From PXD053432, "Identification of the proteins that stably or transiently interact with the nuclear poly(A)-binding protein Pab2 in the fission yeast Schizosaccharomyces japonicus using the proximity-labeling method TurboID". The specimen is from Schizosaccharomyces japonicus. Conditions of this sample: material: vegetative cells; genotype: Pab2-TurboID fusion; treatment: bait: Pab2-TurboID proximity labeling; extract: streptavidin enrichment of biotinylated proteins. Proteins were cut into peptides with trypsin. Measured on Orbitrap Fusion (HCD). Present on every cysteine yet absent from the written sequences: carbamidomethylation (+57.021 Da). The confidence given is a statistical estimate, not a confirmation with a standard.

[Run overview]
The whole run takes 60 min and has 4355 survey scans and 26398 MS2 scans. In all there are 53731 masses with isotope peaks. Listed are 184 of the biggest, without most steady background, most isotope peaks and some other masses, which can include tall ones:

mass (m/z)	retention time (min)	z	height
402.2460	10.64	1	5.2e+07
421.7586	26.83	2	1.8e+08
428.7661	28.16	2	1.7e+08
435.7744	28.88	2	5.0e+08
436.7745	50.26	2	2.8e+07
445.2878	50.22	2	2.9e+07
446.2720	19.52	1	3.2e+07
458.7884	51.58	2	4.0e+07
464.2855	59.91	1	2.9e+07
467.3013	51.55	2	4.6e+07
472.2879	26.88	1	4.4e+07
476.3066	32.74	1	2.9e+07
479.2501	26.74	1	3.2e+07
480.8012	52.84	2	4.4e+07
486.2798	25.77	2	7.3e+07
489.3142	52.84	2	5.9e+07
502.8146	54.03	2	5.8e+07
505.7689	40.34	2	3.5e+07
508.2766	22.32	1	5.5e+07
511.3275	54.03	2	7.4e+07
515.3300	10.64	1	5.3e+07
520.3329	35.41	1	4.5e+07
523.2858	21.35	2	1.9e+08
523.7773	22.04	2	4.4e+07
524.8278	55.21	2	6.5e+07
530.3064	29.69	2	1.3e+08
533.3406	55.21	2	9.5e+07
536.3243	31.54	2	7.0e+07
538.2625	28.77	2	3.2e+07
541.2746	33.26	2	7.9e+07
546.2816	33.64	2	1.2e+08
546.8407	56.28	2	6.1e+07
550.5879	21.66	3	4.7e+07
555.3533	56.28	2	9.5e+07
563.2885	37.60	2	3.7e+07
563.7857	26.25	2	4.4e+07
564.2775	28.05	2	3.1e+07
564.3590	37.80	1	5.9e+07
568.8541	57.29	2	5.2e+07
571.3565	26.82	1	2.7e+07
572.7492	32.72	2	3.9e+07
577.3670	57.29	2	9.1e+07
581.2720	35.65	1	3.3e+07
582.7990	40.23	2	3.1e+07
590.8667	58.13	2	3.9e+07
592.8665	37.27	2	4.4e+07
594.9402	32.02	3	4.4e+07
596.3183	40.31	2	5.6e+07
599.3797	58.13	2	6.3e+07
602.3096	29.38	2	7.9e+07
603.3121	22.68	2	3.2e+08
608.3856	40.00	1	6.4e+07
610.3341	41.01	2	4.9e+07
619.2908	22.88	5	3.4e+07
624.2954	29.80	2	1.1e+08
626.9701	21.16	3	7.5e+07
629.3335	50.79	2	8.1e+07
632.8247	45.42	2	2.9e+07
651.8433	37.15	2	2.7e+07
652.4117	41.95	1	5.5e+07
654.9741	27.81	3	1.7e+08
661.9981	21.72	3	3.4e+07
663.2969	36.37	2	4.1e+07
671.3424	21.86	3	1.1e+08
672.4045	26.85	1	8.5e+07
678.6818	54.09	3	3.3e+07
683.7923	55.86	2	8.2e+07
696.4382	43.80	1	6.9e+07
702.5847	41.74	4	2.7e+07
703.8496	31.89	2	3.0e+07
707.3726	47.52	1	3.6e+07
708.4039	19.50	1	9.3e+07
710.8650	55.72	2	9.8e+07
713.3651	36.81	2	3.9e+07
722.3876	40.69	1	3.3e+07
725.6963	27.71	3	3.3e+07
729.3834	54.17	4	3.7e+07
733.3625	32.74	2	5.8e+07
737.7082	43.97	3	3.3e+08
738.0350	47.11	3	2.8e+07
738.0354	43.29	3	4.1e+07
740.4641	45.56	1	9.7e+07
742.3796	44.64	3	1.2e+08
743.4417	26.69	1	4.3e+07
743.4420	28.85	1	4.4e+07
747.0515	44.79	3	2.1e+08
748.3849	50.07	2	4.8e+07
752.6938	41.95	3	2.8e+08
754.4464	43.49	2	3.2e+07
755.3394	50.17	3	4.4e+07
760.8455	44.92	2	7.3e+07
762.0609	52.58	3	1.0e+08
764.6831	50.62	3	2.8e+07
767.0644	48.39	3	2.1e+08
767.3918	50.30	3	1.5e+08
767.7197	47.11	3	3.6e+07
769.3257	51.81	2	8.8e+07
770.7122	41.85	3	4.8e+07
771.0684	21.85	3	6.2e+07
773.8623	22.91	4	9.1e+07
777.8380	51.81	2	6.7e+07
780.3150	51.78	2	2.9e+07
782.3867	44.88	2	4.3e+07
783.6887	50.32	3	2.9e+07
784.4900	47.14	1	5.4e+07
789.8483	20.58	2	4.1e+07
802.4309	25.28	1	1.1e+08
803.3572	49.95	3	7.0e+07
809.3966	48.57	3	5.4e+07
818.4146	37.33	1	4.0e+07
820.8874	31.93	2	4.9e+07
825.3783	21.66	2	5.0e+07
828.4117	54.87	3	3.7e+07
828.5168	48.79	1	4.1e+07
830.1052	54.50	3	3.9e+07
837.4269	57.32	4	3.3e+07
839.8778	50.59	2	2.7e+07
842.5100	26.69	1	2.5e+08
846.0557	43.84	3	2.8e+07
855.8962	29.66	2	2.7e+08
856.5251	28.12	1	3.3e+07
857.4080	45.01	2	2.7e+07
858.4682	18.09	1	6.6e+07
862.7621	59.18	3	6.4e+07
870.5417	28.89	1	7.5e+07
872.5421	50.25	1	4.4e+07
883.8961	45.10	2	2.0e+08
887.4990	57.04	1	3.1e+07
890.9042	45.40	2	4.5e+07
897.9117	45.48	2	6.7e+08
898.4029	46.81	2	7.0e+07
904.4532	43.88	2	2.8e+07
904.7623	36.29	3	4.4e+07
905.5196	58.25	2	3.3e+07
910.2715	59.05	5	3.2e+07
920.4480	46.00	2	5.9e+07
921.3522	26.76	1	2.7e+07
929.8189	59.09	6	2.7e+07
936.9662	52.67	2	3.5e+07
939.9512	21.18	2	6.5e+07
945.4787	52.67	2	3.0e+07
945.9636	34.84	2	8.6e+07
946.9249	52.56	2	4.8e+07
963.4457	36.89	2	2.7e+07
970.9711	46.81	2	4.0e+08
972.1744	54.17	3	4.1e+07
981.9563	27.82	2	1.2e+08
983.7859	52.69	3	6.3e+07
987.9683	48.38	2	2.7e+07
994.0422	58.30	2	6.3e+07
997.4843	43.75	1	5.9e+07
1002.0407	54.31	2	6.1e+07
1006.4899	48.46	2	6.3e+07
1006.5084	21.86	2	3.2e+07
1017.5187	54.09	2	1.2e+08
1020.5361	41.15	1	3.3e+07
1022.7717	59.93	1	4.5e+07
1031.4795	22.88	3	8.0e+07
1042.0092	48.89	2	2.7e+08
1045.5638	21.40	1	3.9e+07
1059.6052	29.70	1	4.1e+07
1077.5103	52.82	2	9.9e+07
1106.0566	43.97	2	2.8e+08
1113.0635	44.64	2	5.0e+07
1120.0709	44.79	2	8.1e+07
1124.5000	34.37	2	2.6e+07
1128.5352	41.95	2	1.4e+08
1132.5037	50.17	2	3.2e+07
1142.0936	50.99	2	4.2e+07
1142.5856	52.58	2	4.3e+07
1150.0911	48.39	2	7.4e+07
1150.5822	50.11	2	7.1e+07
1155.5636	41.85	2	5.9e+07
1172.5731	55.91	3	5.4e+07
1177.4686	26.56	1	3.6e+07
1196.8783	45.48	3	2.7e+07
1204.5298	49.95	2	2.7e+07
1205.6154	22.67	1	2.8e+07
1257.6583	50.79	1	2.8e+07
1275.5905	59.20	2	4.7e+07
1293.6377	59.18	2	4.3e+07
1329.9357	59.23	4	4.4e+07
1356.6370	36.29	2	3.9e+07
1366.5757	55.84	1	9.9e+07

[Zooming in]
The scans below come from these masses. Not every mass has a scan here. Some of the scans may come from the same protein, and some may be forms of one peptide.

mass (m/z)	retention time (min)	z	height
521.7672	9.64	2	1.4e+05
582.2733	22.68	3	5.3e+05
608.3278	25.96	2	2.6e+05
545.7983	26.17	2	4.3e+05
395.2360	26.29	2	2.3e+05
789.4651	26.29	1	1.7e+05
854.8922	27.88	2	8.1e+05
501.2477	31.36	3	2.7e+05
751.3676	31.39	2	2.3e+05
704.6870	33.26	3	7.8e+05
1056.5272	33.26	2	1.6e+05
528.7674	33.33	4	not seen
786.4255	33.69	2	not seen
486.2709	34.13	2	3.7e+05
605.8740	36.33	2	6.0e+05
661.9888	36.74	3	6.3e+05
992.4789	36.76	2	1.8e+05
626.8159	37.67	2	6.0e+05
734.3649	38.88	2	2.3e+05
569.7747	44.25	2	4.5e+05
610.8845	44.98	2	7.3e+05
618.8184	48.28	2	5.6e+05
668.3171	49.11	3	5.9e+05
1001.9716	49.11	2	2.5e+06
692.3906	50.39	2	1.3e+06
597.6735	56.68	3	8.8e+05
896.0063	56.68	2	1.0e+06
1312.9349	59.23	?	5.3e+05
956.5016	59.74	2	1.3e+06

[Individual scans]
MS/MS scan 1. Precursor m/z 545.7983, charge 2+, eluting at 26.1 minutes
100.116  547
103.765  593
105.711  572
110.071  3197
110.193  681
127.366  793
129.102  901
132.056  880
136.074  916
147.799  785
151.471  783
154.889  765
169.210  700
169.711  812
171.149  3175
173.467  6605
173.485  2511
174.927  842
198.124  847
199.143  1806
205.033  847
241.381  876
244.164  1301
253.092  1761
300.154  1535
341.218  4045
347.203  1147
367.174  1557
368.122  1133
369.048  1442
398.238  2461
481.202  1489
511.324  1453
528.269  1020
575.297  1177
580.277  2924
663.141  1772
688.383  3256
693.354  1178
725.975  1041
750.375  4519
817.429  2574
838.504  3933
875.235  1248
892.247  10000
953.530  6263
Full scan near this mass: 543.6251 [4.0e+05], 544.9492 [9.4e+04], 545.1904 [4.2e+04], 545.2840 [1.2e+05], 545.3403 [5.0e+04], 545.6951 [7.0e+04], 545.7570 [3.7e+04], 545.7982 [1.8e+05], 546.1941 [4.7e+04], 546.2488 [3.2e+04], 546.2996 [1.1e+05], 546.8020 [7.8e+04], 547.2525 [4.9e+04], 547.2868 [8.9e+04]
First choice: HDDIVLGPPK (very strong, 99%)
From: Uncharacterized protein (eap1, B6K6G0)
Matched peaks: 110.071 is imm H; 129.102 is y1-H2O; 244.164 is y2; 253.092 is b2; 341.218 is y3; 368.122 is b3; 398.238 is y4; 481.202 is b4; 511.324 is y5; 580.277 is b5; 693.354 is b6; 750.375 is b7; 838.504 is y8; 953.530 is y9

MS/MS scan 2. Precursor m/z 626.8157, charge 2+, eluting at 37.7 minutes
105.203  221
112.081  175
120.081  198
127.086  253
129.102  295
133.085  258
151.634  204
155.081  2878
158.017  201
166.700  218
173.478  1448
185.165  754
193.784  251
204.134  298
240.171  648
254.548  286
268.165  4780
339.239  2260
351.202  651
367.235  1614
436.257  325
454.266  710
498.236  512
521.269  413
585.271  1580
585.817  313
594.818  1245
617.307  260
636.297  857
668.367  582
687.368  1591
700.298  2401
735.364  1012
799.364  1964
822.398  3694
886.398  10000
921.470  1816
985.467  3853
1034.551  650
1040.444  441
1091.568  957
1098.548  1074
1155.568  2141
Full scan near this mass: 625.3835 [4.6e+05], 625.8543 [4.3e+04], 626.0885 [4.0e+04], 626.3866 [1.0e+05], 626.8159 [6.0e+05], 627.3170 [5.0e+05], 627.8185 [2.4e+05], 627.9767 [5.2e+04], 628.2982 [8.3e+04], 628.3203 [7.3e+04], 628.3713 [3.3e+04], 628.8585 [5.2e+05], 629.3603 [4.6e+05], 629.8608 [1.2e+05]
First choice: PGLVSVDSM[+15.9949]FGK (very strong, 99%)
From: Uncharacterized protein (eap1, B6K6G0)
Matched peaks: 120.081 is imm F; 127.086 is a2; 129.102 is y1-H2O; 155.081 is b2; 204.134 is y2; 240.171 is a3; 268.165 is b3; 339.239 is a4; 351.202 is y3; 367.235 is b4; 436.257 is b5-H2O; 454.266 is b5; 498.236 is y4; 521.269 is y5-CH4SO; 585.271 is y5; 594.818 is precursor-CH4SO++; 636.297 is y6-CH4SO; 668.367 is b7; 700.298 is y6; 735.364 is y7-CH4SO; 799.364 is y7; 822.398 is y8-CH4SO; 886.398 is y8; 921.470 is y9-CH4SO; 985.467 is y9; 1034.551 is y10-CH4SO; 1091.568 is y11-CH4SO; 1098.548 is y10; 1155.568 is y11

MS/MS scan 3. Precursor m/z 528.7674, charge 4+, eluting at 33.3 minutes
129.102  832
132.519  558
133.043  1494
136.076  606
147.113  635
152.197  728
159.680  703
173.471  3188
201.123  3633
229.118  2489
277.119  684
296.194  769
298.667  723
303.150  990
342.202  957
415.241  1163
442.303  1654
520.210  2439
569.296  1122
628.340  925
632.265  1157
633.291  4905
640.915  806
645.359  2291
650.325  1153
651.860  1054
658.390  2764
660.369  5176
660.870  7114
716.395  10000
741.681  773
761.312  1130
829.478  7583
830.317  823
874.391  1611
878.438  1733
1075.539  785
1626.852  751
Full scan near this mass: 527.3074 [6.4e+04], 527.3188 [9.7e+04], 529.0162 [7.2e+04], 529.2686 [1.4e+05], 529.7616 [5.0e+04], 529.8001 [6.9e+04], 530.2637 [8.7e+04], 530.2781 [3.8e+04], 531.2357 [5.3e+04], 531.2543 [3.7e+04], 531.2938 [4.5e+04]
First choice: KM[+15.9949]EDICPSTHNLEVPVVK (strong, 90%)
From: Eukaryotic translation initiation factor 5A (tif512, B6K190)
Matched peaks: 129.102 is y1-H2O; 133.043 is imm C(cam); 147.113 is y1; 296.194 is int(VPV); 342.202 is int(LEV); 442.303 is y4; 520.210 is b4; 569.296 is b5-CH4SO; 633.291 is b5; 650.325 is int(PSTHNL); 651.860 is y12-NH3++; 660.369 is y12++; 660.870 is y12++ 13C

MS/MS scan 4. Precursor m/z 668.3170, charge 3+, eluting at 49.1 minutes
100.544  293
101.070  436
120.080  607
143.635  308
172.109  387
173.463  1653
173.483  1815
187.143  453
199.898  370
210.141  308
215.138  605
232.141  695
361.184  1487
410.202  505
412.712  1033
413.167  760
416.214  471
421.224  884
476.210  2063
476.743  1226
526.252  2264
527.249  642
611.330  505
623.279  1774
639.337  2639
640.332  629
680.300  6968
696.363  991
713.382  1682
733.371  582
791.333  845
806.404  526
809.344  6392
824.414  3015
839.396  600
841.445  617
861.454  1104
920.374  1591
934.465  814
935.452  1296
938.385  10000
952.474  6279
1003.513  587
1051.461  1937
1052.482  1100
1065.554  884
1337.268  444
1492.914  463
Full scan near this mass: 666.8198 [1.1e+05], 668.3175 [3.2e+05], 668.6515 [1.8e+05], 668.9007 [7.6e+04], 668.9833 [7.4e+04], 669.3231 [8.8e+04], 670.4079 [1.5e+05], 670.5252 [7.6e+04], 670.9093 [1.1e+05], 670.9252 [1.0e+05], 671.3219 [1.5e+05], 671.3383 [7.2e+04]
First choice: LPEGELGQQIEEGFDEGR (very strong, 98%)
From: Eukaryotic translation initiation factor 5A (tif512, B6K190)
Matched peaks: 101.070 is imm Q; 120.080 is imm F; 232.141 is y2; 361.184 is y3; 413.167 is int(PEGE); 476.210 is y4; 526.252 is b5; 623.279 is y5; 639.337 is b6; 680.300 is y6; 696.363 is b7; 791.333 is y7-H2O; 806.404 is b8-H2O; 809.344 is y7; 824.414 is b8; 920.374 is y8-H2O; 934.465 is b9-H2O; 935.452 is b9-NH3; 938.385 is y8; 952.474 is b9; 1051.461 is y9; 1065.554 is b10

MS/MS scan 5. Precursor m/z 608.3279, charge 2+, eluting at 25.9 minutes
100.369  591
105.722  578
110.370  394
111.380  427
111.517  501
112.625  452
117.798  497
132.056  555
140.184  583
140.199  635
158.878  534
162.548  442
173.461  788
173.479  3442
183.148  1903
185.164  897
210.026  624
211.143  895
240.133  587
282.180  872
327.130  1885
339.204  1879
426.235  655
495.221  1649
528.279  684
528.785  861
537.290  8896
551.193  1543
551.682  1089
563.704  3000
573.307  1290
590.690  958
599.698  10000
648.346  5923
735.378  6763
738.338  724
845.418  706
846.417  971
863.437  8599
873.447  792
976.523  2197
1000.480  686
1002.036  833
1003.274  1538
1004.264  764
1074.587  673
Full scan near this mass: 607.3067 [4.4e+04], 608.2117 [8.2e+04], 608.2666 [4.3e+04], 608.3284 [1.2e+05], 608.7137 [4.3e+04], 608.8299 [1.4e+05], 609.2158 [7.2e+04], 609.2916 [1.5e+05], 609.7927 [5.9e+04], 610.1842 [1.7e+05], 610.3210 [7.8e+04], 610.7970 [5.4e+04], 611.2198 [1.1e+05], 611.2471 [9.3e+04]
First choice: AAPIQSPGVYGR (strong, 90%)
From: Uncharacterized protein (eap1, B6K6G0)
Matched peaks: 183.148 is int(PI-CO); 211.143 is int(PI); 240.133 is b3; 282.180 is int(API); 339.204 is int(PIQ); 426.235 is int(PIQS); 537.290 is y10++; 648.346 is y6; 735.378 is y7; 846.417 is y8-NH3; 863.437 is y8; 976.523 is y9

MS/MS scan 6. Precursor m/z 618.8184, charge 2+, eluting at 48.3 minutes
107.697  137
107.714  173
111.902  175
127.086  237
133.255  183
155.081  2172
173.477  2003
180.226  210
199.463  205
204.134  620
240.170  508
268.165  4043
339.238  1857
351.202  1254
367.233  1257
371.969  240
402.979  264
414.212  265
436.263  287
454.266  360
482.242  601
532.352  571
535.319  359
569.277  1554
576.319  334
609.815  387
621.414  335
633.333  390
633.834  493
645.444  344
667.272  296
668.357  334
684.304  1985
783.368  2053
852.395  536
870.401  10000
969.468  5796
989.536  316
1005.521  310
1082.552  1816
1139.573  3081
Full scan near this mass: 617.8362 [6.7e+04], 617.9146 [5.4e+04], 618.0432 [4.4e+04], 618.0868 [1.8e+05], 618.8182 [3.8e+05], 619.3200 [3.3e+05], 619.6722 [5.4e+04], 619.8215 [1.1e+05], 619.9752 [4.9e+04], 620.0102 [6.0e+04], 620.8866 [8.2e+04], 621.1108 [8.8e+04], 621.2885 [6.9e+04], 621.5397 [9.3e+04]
Compared with scan 2, this peptide measures about 15.99 Da lighter. Shared peaks include that scan's b2, b3, b4, b5, b7, y2 and y3. Shifted by that mass: that scan's y4 to 482.242, y5 to 569.277, y6 to 684.304, y7 to 783.368, y8 to 870.401.
First choice: PGLVSVDSMFGK (very strong, 99%)
From: Uncharacterized protein (eap1, B6K6G0)
Matched peaks: 127.086 is a2; 155.081 is b2; 204.134 is y2; 240.170 is a3; 268.165 is b3; 339.238 is a4; 351.202 is y3; 367.233 is b4; 454.266 is b5; 482.242 is y4; 535.319 is b6-H2O; 569.277 is y5; 609.815 is precursor-H2O++; 667.272 is y6-NH3; 668.357 is b7; 684.304 is y6; 783.368 is y7; 852.395 is y8-H2O; 870.401 is y8; 969.468 is y9; 1082.552 is y10; 1139.573 is y11

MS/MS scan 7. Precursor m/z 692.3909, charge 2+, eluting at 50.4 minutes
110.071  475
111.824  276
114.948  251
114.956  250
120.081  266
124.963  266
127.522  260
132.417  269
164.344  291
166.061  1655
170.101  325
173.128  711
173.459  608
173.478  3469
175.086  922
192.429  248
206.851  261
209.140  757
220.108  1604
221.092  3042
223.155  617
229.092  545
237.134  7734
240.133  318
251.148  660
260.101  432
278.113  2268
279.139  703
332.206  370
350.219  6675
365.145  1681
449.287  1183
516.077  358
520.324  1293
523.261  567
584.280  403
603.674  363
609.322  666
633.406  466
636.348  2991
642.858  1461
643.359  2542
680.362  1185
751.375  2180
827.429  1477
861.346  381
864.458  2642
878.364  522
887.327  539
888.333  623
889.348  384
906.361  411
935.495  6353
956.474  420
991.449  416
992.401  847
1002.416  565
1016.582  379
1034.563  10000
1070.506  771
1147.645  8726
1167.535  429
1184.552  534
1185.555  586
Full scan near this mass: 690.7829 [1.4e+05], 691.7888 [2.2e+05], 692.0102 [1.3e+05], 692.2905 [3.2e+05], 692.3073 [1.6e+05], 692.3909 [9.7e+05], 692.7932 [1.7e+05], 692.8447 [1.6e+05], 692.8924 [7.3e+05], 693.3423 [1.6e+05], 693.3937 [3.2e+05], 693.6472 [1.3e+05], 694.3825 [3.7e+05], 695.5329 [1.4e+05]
First choice: VHIVALDIFNSR (very strong, 99%)
From: Eukaryotic translation initiation factor 5A (tif512, B6K190)
Matched peaks: 110.071 is imm H; 120.081 is imm F; 209.140 is a2; 223.155 is int(HI-CO); 237.134 is b2; 251.148 is int(HI); 332.206 is b3-H2O; 350.219 is b3; 449.287 is b4; 520.324 is b5; 523.261 is y4; 633.406 is b6; 636.348 is y5; 642.858 is y11++; 751.375 is y6; 864.458 is y7; 935.495 is y8; 1034.563 is y9; 1147.645 is y10

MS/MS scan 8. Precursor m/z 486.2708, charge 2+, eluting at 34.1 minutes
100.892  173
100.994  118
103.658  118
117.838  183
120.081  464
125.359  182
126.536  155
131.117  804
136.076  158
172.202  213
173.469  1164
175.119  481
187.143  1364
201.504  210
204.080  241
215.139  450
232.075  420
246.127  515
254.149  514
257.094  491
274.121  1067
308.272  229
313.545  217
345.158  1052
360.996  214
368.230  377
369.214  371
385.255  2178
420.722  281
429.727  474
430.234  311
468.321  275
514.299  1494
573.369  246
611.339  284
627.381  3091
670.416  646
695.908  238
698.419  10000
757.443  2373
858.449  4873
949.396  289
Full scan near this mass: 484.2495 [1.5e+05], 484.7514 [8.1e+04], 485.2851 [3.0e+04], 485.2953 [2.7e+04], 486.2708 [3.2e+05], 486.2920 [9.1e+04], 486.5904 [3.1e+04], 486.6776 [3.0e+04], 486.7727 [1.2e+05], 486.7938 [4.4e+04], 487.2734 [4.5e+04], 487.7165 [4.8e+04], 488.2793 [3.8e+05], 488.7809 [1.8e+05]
First choice: ICALEPLR (very strong, 99%)
From: asparagine--tRNA ligase (nrs1, B6K2Q1)
Matched peaks: 175.119 is y1; 204.080 is int(CA-CO); 232.075 is int(CA); 246.127 is a2; 274.121 is b2; 345.158 is b3; 368.230 is y3-NH3; 385.255 is y3; 420.722 is y7-H2O++; 429.727 is y7++; 514.299 is y4; 627.381 is y5; 698.419 is y6; 858.449 is y7

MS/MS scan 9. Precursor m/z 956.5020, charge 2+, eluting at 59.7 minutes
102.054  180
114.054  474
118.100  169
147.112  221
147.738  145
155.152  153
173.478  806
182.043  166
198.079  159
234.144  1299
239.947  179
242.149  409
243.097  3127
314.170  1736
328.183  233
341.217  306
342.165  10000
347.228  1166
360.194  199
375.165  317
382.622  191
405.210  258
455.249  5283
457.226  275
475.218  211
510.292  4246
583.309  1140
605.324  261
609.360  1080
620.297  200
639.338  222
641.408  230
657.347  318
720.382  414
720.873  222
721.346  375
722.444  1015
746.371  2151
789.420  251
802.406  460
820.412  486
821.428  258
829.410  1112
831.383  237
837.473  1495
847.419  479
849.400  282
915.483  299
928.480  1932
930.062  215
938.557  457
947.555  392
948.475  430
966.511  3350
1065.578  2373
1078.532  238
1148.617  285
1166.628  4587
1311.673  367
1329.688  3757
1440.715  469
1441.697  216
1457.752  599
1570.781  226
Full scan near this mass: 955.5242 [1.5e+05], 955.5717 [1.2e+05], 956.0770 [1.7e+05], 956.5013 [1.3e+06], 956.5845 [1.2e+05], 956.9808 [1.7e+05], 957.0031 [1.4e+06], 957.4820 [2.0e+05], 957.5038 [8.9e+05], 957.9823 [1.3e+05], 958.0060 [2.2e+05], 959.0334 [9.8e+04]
First choice: [+42.0106]-AEVLQYTVEDLVYLSK (very strong, 99%)
From: Uncharacterized protein (eap1, B6K6G0)
Matched peaks: 102.054 is imm E; 114.054 is b1; 147.112 is y1; 234.144 is y2; 242.149 is int(LQ); 243.097 is b2; 314.170 is a3; 341.217 is int(VLQ); 342.165 is b3; 347.228 is y3; 405.210 is int(LQY); 455.249 is b4; 457.226 is int(VEDL); 510.292 is y4; 583.309 is b5; 609.360 is y5; 722.444 is y6; 746.371 is b6; 829.410 is b7-H2O; 837.473 is y7; 847.419 is b7; 928.480 is b8-H2O; 966.511 is y8; 1065.578 is y9; 1148.617 is y10-H2O; 1166.628 is y10; 1311.673 is y11-H2O; 1329.688 is y11; 1440.715 is y12-NH3; 1457.752 is y12

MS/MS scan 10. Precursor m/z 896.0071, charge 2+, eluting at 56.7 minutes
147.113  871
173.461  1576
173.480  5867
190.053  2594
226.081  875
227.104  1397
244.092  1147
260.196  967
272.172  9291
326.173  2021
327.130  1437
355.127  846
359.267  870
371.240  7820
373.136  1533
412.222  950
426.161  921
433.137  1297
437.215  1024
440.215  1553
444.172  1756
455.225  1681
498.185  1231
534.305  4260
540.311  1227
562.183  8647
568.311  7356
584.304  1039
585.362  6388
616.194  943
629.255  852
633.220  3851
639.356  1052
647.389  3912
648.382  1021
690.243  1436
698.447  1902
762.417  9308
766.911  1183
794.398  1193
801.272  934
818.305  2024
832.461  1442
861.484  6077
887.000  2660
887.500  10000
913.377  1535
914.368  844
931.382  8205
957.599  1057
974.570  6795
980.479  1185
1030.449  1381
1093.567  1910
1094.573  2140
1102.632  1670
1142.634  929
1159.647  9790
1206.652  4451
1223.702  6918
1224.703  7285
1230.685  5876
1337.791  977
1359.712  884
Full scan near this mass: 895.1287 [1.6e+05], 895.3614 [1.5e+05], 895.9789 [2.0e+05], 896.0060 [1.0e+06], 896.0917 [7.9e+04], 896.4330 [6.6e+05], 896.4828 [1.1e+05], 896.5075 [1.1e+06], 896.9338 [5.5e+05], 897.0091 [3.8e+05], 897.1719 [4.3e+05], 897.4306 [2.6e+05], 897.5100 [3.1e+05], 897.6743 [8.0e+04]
First choice: KPNDIPEWILPEVIK (very strong, 99%)
From: Uncharacterized protein (eap1, B6K6G0)
Matched peaks: 147.113 is y1; 260.196 is y2; 326.173 is int(DIP); 327.130 is int(PND); 359.267 is y3; 437.215 is b4-H2O; 440.215 is int(PNDI); 455.225 is b4; 540.311 is a5; 568.311 is b5; 585.362 is y5; 698.447 is y6; 794.398 is b7; 887.000 is precursor-H2O++; 887.500 is precursor-NH3++; 980.479 is b8; 1093.567 is b9; 1094.573 is b9 13C; 1206.652 is b10; 1223.702 is y10; 1224.703 is y10 13C

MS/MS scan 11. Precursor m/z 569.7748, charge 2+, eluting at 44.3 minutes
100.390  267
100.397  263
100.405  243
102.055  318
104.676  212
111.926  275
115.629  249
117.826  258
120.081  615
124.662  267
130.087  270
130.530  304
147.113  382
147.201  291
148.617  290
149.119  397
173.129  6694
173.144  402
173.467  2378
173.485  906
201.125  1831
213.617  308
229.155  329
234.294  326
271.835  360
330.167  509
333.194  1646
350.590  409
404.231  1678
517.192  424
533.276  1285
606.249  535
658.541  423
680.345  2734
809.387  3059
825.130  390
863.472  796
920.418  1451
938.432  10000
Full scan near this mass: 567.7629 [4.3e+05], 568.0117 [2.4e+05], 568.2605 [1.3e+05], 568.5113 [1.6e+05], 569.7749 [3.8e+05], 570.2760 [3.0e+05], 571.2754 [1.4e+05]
First choice: SLEEFEAWK (very strong, 99%)
From: Uncharacterized protein (eap1, B6K6G0)
Matched peaks: 102.055 is imm E; 120.081 is imm F; 130.087 is y1-NH3; 147.113 is y1; 173.129 is a2; 201.125 is b2; 330.167 is b3; 333.194 is y2; 404.231 is y3; 533.276 is y4; 680.345 is y5; 809.387 is y6; 920.418 is y7-H2O; 938.432 is y7

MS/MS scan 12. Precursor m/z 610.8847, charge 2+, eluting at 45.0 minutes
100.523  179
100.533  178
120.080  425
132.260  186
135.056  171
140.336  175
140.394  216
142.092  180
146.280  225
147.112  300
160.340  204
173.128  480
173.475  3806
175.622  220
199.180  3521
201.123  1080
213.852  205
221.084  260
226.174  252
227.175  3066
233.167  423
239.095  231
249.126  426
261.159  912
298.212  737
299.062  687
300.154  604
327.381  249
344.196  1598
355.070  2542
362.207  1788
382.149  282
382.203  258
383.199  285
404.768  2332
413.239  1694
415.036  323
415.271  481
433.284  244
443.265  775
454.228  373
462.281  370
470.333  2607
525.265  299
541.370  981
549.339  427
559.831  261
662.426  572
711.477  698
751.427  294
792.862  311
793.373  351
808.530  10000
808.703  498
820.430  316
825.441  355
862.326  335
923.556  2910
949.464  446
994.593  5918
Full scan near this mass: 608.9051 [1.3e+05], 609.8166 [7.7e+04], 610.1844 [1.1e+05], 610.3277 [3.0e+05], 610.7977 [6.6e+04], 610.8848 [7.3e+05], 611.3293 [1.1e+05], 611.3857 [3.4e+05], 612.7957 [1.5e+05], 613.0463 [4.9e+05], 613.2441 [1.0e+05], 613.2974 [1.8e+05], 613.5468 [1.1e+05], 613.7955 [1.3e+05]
First choice: LLADPVAAPLIK (very strong, 99%)
From: asparagine--tRNA ligase (nrs1, B6K2Q1)
Matched peaks: 147.112 is y1; 199.180 is a2; 227.175 is b2; 298.212 is b3; 300.154 is int(LAD); 404.768 is y8++; 413.239 is b4; 462.281 is y9++; 470.333 is y4; 541.370 is y5; 549.339 is int(PVAAPL); 711.477 is y7; 751.427 is b8; 808.530 is y8; 923.556 is y9; 994.593 is y10

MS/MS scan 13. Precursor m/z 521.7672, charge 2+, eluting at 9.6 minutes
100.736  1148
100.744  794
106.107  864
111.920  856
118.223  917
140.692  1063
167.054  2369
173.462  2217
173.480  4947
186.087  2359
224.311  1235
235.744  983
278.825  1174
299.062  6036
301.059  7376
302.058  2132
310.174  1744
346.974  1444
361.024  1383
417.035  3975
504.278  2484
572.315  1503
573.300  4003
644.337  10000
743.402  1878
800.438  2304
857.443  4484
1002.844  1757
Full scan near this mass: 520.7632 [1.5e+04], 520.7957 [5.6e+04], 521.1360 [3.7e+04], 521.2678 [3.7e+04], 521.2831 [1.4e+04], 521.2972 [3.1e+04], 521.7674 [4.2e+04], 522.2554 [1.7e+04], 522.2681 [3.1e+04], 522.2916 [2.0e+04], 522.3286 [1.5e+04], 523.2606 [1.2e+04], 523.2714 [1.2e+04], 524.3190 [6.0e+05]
First choice: GQNVAGGTGPGK (strong, 90%)
From: Uncharacterized protein (eap1, B6K6G0)
Matched peaks: 186.087 is b2; 573.300 is y7; 644.337 is y8; 743.402 is y9; 857.443 is y10

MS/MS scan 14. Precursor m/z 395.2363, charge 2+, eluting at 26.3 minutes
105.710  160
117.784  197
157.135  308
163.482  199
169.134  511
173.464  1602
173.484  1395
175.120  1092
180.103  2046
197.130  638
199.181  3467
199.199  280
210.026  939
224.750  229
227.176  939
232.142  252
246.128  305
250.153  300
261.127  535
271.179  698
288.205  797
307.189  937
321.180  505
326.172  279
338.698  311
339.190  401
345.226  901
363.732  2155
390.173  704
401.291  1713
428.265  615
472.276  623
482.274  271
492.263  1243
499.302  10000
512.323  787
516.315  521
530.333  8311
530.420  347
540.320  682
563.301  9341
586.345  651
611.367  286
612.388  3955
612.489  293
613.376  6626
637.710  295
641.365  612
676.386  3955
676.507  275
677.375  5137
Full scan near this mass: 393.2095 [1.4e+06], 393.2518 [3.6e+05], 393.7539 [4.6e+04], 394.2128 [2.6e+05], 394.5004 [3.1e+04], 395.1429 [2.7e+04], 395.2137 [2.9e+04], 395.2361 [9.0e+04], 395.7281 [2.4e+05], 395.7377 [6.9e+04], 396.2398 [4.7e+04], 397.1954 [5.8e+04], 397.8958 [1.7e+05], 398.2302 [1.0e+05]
First choice: ILAM[+15.9949]LGR (very strong, 99%)
From: Uncharacterized protein (eap1, B6K6G0)
Matched peaks: 175.120 is y1; 199.181 is a2; 227.176 is b2; 232.142 is y2; 338.698 is y6++; 345.226 is y3; 428.265 is y4-CH4SO; 492.263 is y4; 499.302 is y5-CH4SO; 540.320 is b5-H2O; 563.301 is y5; 612.388 is y6-CH4SO; 676.386 is y6

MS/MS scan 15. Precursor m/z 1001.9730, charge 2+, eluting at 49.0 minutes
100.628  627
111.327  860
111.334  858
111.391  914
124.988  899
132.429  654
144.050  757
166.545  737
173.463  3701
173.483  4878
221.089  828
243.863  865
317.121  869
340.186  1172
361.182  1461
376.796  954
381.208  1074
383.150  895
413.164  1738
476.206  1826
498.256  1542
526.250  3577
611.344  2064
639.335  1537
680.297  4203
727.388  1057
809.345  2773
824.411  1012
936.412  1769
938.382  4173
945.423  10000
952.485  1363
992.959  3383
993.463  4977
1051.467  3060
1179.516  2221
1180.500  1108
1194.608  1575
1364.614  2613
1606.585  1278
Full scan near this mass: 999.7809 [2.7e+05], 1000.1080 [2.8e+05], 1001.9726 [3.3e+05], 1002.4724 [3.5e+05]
Same neutral mass as scan 4, at another charge and at about the same time. Recurring here: that scan's b8, b9, y3, y4, y6, y7, y8 and y9.
First choice: LPEGELGQQIEEGFDEGR (very strong, 99%)
From: Eukaryotic translation initiation factor 5A (tif512, B6K190)
Matched peaks: 340.186 is b3; 361.182 is y3; 413.164 is int(PEGE); 476.206 is y4; 498.256 is a5; 526.250 is b5; 639.335 is b6; 680.297 is y6; 809.345 is y7; 824.411 is b8; 936.412 is y17-H2O++; 938.382 is y8; 945.423 is y17++; 952.485 is b9; 992.959 is precursor-H2O++; 993.463 is precursor-NH3++; 1051.467 is y9; 1179.516 is y10; 1194.608 is b11; 1364.614 is y12

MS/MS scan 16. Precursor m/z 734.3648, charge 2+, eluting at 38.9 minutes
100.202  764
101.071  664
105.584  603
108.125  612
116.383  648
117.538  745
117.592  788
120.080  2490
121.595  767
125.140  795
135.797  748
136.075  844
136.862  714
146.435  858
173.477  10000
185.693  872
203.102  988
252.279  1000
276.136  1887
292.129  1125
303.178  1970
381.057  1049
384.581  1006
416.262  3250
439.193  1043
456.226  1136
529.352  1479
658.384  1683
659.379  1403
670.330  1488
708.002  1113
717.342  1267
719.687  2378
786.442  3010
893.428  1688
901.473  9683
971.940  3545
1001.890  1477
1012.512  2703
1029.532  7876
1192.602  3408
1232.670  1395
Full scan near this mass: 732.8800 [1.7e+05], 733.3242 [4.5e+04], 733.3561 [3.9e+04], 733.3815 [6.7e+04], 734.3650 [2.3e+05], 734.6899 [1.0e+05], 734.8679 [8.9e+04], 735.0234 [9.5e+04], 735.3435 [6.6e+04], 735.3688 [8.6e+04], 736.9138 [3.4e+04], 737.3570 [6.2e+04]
First choice: GAFYQDQEILQR (very strong, 99%)
From: Microfibrillar-associated protein family protein (saf3, B6JUX5)
Matched peaks: 101.071 is a2; 120.080 is imm F; 136.075 is imm Y; 276.136 is b3; 292.129 is int(YQ); 303.178 is y2; 416.262 is y3; 439.193 is b4; 529.352 is y4; 658.384 is y5; 670.330 is y10++; 786.442 is y6; 901.473 is y7; 1012.512 is y8-NH3; 1029.532 is y8; 1192.602 is y9

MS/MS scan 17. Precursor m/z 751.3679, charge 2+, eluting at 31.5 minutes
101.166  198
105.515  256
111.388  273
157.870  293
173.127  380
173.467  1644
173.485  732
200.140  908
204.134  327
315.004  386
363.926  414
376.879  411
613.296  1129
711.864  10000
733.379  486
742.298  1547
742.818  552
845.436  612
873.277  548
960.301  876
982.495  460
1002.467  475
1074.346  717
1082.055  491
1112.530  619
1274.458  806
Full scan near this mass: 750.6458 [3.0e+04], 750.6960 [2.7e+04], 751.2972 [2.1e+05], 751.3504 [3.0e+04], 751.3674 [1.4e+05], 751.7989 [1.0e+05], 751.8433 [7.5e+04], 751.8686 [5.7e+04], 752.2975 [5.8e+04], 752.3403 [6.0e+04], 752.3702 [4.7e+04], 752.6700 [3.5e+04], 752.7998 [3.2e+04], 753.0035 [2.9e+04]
First choice: YLNEHNILDGEGK (strong, 90%)
From: asparagine--tRNA ligase (nrs1, B6K2Q1)
Matched peaks: 204.134 is y2; 613.296 is y11++; 845.436 is y8; 982.495 is y9; 1112.530 is b9

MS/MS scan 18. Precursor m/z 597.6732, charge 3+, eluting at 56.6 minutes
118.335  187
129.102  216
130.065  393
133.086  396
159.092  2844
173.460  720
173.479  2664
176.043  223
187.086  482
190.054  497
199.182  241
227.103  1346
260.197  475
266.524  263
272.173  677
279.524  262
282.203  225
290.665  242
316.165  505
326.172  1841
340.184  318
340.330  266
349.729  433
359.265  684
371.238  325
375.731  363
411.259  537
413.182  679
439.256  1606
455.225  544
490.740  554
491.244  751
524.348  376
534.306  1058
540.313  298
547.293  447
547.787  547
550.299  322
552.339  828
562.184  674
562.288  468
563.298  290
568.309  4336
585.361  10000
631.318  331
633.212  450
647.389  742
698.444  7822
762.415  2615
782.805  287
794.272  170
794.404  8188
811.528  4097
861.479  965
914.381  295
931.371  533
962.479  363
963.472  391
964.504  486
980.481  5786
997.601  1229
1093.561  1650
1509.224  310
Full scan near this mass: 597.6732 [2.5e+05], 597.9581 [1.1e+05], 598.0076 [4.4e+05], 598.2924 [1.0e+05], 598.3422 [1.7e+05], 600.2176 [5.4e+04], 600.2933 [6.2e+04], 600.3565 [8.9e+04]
The same neutral mass as scan 10, at another charge and at about the same time. Recurring here: that scan's b5, b7, b8, b9, y2, y3, y5 and y6.
First choice: KPNDIPEWILPEVIK (very strong, 99%)
From: Uncharacterized protein (eap1, B6K6G0)
Matched peaks: 129.102 is y1-H2O; 159.092 is imm W; 227.103 is int(PE); 260.197 is y2; 326.172 is int(DIP); 340.184 is int(IPE); 349.729 is y6++; 359.265 is y3; 413.182 is int(PEW); 439.256 is int(LPEV); 455.225 is b4; 490.740 is b8++; 540.313 is a5; 547.293 is b9++; 550.299 is b5-H2O; 568.309 is b5; 585.361 is y5; 698.444 is y6; 794.404 is b7; 811.528 is y7; 962.479 is b8-H2O; 980.481 is b8; 997.601 is y8; 1093.561 is b9

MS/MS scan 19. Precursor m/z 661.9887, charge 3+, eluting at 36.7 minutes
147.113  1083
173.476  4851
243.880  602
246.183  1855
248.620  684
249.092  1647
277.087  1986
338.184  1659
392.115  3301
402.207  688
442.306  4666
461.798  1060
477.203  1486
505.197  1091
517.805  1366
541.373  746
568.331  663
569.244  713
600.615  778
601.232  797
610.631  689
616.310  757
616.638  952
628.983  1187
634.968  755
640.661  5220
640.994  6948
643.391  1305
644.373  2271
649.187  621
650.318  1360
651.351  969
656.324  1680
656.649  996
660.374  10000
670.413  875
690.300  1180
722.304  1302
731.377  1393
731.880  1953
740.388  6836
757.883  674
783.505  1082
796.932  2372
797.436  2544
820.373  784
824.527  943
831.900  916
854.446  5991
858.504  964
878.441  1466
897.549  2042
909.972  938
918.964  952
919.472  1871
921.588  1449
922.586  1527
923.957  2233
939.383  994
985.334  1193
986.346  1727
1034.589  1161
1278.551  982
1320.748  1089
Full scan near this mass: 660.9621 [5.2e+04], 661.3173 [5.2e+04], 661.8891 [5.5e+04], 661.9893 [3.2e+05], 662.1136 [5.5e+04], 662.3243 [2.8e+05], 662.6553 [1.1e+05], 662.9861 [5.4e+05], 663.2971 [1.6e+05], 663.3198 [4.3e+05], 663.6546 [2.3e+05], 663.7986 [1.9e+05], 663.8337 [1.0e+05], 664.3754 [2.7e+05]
Against scan 3, this peptide measures about 128.10 Da lighter. Recurring here: that scan's y1, y4 and y12++. Moved by the same mass: that scan's b4 to 392.115 (b3 here), b5 to 505.197 (b4 here).
First choice: M[+15.9949]EDICPSTHNLEVPVVK (very strong, 99%)
From: Eukaryotic translation initiation factor 5A (tif512, B6K190)
Matched peaks: 147.113 is y1; 246.183 is y2; 249.092 is a2; 277.087 is b2; 392.115 is b3; 442.306 is y4; 477.203 is a4; 505.197 is b4; 517.805 is y9++; 541.373 is y5; 568.331 is y10++; 601.232 is b10++; 640.661 is precursor-CH4SO+++; 640.994 is precursor-CH4SO+++ 13C; 656.324 is precursor-NH3+++; 660.374 is y12++; 670.413 is y6; 722.304 is b12++; 731.377 is y13-H2O++; 731.880 is y13-NH3++; 740.388 is y13++; 783.505 is y7; 796.932 is y14++; 797.436 is y14++ 13C; 820.373 is b14++; 854.446 is y15++; 897.549 is y8; 909.972 is y16-H2O++; 918.964 is y16++; 919.472 is y16++ 13C; 1034.589 is y9

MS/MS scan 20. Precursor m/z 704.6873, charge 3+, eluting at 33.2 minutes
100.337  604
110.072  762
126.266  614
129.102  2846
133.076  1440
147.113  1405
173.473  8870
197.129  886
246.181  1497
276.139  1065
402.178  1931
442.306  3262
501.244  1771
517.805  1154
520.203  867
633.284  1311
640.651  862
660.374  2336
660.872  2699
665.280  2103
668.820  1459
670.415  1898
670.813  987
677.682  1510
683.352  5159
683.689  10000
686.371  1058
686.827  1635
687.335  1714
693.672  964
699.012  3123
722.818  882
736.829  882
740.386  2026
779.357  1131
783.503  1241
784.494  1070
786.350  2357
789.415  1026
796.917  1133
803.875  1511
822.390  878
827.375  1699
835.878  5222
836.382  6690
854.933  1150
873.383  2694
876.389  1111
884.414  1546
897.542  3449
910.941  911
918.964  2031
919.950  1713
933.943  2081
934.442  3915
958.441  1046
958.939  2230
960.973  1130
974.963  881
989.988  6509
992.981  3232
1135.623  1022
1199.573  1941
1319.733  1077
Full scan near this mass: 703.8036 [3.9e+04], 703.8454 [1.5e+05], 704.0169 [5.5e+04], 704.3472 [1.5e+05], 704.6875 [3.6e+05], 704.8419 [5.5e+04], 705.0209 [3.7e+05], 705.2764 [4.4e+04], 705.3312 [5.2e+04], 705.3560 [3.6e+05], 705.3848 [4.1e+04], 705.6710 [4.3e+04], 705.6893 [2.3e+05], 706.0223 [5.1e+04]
The same neutral mass as scan 3, in a different charge state and at about the same time. Shared peaks include scan 3's b4, b5, y1, y4 and y12++.
First choice: KM[+15.9949]EDICPSTHNLEVPVVK (very strong, 99%)
From: Eukaryotic translation initiation factor 5A (tif512, B6K190)
Matched peaks: 110.072 is imm H; 129.102 is y1-H2O; 147.113 is y1; 246.181 is y2; 276.139 is b2; 442.306 is y4; 517.805 is y9++; 520.203 is b4; 633.284 is b5; 660.374 is y12++; 660.872 is y12++ 13C; 665.280 is b11++; 670.415 is y6; 683.352 is precursor-CH4SO+++; 683.689 is precursor-CH4SO+++ 13C; 699.012 is precursor-NH3+++; 740.386 is y13++; 783.503 is y7; 786.350 is b13++; 796.917 is y14++; 827.375 is b14-NH3++; 835.878 is b14++; 836.382 is b14++ 13C; 884.414 is b15++; 897.542 is y8; 918.964 is y16++; 933.943 is b16++; 934.442 is b16++ 13C; 974.963 is b17-NH3++; 1319.733 is y12

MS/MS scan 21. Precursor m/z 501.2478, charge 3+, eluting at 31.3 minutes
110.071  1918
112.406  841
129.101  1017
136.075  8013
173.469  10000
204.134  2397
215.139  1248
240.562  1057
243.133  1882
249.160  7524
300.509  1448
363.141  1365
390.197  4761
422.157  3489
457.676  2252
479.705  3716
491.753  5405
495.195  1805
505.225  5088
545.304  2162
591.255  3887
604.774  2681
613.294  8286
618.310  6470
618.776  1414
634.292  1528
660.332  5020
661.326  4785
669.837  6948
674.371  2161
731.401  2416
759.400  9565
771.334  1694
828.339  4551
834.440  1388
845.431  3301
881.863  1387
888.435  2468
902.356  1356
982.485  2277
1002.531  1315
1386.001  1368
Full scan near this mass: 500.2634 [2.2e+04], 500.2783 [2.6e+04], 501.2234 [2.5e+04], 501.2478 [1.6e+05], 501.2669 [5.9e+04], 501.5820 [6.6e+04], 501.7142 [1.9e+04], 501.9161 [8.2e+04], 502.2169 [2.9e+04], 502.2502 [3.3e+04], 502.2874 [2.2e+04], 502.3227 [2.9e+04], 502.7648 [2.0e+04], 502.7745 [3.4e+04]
Same neutral mass as scan 17, at another charge and at about the same time. The peaks in common include scan 17's y2, y8, y9 and y11++.
First choice: YLNEHNILDGEGK (very strong, 99%)
From: asparagine--tRNA ligase (nrs1, B6K2Q1)
Matched peaks: 110.071 is imm H; 129.101 is y1-H2O; 136.075 is imm Y; 204.134 is y2; 249.160 is a2; 390.197 is y4; 491.753 is y9++; 495.195 is int(NEHN); 505.225 is y5; 604.774 is y11-NH3++; 613.294 is y11++; 618.310 is y6; 661.326 is y12-NH3++; 669.837 is y12++; 731.401 is y7; 771.334 is b6; 845.431 is y8; 982.485 is y9

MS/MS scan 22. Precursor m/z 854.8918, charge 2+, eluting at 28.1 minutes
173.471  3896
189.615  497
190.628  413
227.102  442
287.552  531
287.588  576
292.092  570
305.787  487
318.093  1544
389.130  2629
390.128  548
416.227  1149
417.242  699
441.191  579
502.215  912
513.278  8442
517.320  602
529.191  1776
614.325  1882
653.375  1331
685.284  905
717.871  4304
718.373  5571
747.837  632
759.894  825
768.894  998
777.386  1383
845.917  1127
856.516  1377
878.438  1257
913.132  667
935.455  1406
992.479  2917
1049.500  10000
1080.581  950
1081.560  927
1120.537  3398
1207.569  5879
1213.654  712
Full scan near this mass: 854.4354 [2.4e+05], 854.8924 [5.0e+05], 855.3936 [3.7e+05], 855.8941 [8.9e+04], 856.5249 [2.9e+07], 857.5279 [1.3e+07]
First choice: SDDALSAGGGTYTPPGSR (very strong, 99%)
From: Uncharacterized protein (eap1, B6K6G0)
Matched peaks: 318.093 is b3; 389.130 is b4; 416.227 is y4; 502.215 is b5; 513.278 is y5; 614.325 is y6; 777.386 is y7; 878.438 is y8; 935.455 is y9; 992.479 is y10; 1049.500 is y11; 1120.537 is y12; 1207.569 is y13

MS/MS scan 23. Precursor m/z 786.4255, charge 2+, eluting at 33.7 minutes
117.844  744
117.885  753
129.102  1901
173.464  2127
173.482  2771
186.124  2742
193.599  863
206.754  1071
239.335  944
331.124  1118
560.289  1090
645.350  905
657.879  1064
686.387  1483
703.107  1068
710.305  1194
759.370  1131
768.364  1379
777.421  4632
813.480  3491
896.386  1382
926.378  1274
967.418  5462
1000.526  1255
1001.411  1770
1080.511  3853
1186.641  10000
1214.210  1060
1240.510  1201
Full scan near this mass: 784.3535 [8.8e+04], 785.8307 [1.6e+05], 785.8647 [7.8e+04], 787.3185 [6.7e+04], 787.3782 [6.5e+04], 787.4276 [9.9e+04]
First choice: EAGKPFEPIGTNALK (strong, 90%)
From: asparagine--tRNA ligase (nrs1, B6K2Q1)
Matched peaks: 129.102 is y1-H2O; 657.879 is y12++; 686.387 is y13++; 759.370 is b7; 777.421 is precursor-H2O++; 813.480 is y8; 1186.641 is y11

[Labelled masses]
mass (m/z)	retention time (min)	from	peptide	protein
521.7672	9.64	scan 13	GQNVAGGTGPGK	eap1
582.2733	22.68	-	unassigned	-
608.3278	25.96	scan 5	AAPIQSPGVYGR	eap1
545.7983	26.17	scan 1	HDDIVLGPPK	eap1
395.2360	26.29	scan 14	ILAM[+15.9949]LGR	eap1
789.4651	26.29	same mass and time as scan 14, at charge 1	ILAM[+15.9949]LGR	eap1
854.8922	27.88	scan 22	SDDALSAGGGTYTPPGSR	eap1
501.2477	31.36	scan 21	YLNEHNILDGEGK	nrs1
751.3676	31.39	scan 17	YLNEHNILDGEGK	nrs1
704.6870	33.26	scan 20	KM[+15.9949]EDICPSTHNLEVPVVK	tif512
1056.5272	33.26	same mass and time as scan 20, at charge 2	KM[+15.9949]EDICPSTHNLEVPVVK	tif512
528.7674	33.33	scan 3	KM[+15.9949]EDICPSTHNLEVPVVK	tif512
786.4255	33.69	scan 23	EAGKPFEPIGTNALK	nrs1
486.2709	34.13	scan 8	ICALEPLR	nrs1
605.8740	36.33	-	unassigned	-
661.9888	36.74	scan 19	M[+15.9949]EDICPSTHNLEVPVVK	tif512
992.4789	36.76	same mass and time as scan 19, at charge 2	M[+15.9949]EDICPSTHNLEVPVVK	tif512
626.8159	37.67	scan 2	PGLVSVDSM[+15.9949]FGK	eap1
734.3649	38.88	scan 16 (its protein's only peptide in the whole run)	GAFYQDQEILQR	saf3 (rests on one peptide)
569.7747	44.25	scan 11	SLEEFEAWK	eap1
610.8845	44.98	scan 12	LLADPVAAPLIK	nrs1
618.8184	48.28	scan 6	PGLVSVDSMFGK	eap1
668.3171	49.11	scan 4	LPEGELGQQIEEGFDEGR	tif512
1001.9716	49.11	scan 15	LPEGELGQQIEEGFDEGR	tif512
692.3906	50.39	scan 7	VHIVALDIFNSR	tif512
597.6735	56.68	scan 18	KPNDIPEWILPEVIK	eap1
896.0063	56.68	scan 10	KPNDIPEWILPEVIK	eap1
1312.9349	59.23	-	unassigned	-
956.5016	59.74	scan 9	[+42.0106]-AEVLQYTVEDLVYLSK	eap1

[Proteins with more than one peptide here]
- Scans 1, 2, 5, 6, 9, 10, 11, 13, 14, 18 and 22: 9 peptides of Uncharacterized protein (eap1, B6K6G0). These scans cover residues 2-17, 23-37, 69-78, 94-111, 172-180, 185-196, 229-240, 344-350 and 423-434 of its 484 residues.
- Scans 3, 4, 7, 15, 19 and 20: 4 peptides of Eukaryotic translation initiation factor 5A (tif512, B6K190). These scans cover residues 57-86 and 115-132 of its 156 residues.
- Scans 8, 12, 17, 21 and 23: 4 peptides of asparagine--tRNA ligase (nrs1, B6K2Q1). These scans cover residues 61-75, 135-142, 386-397 and 421-433 of its 570 residues.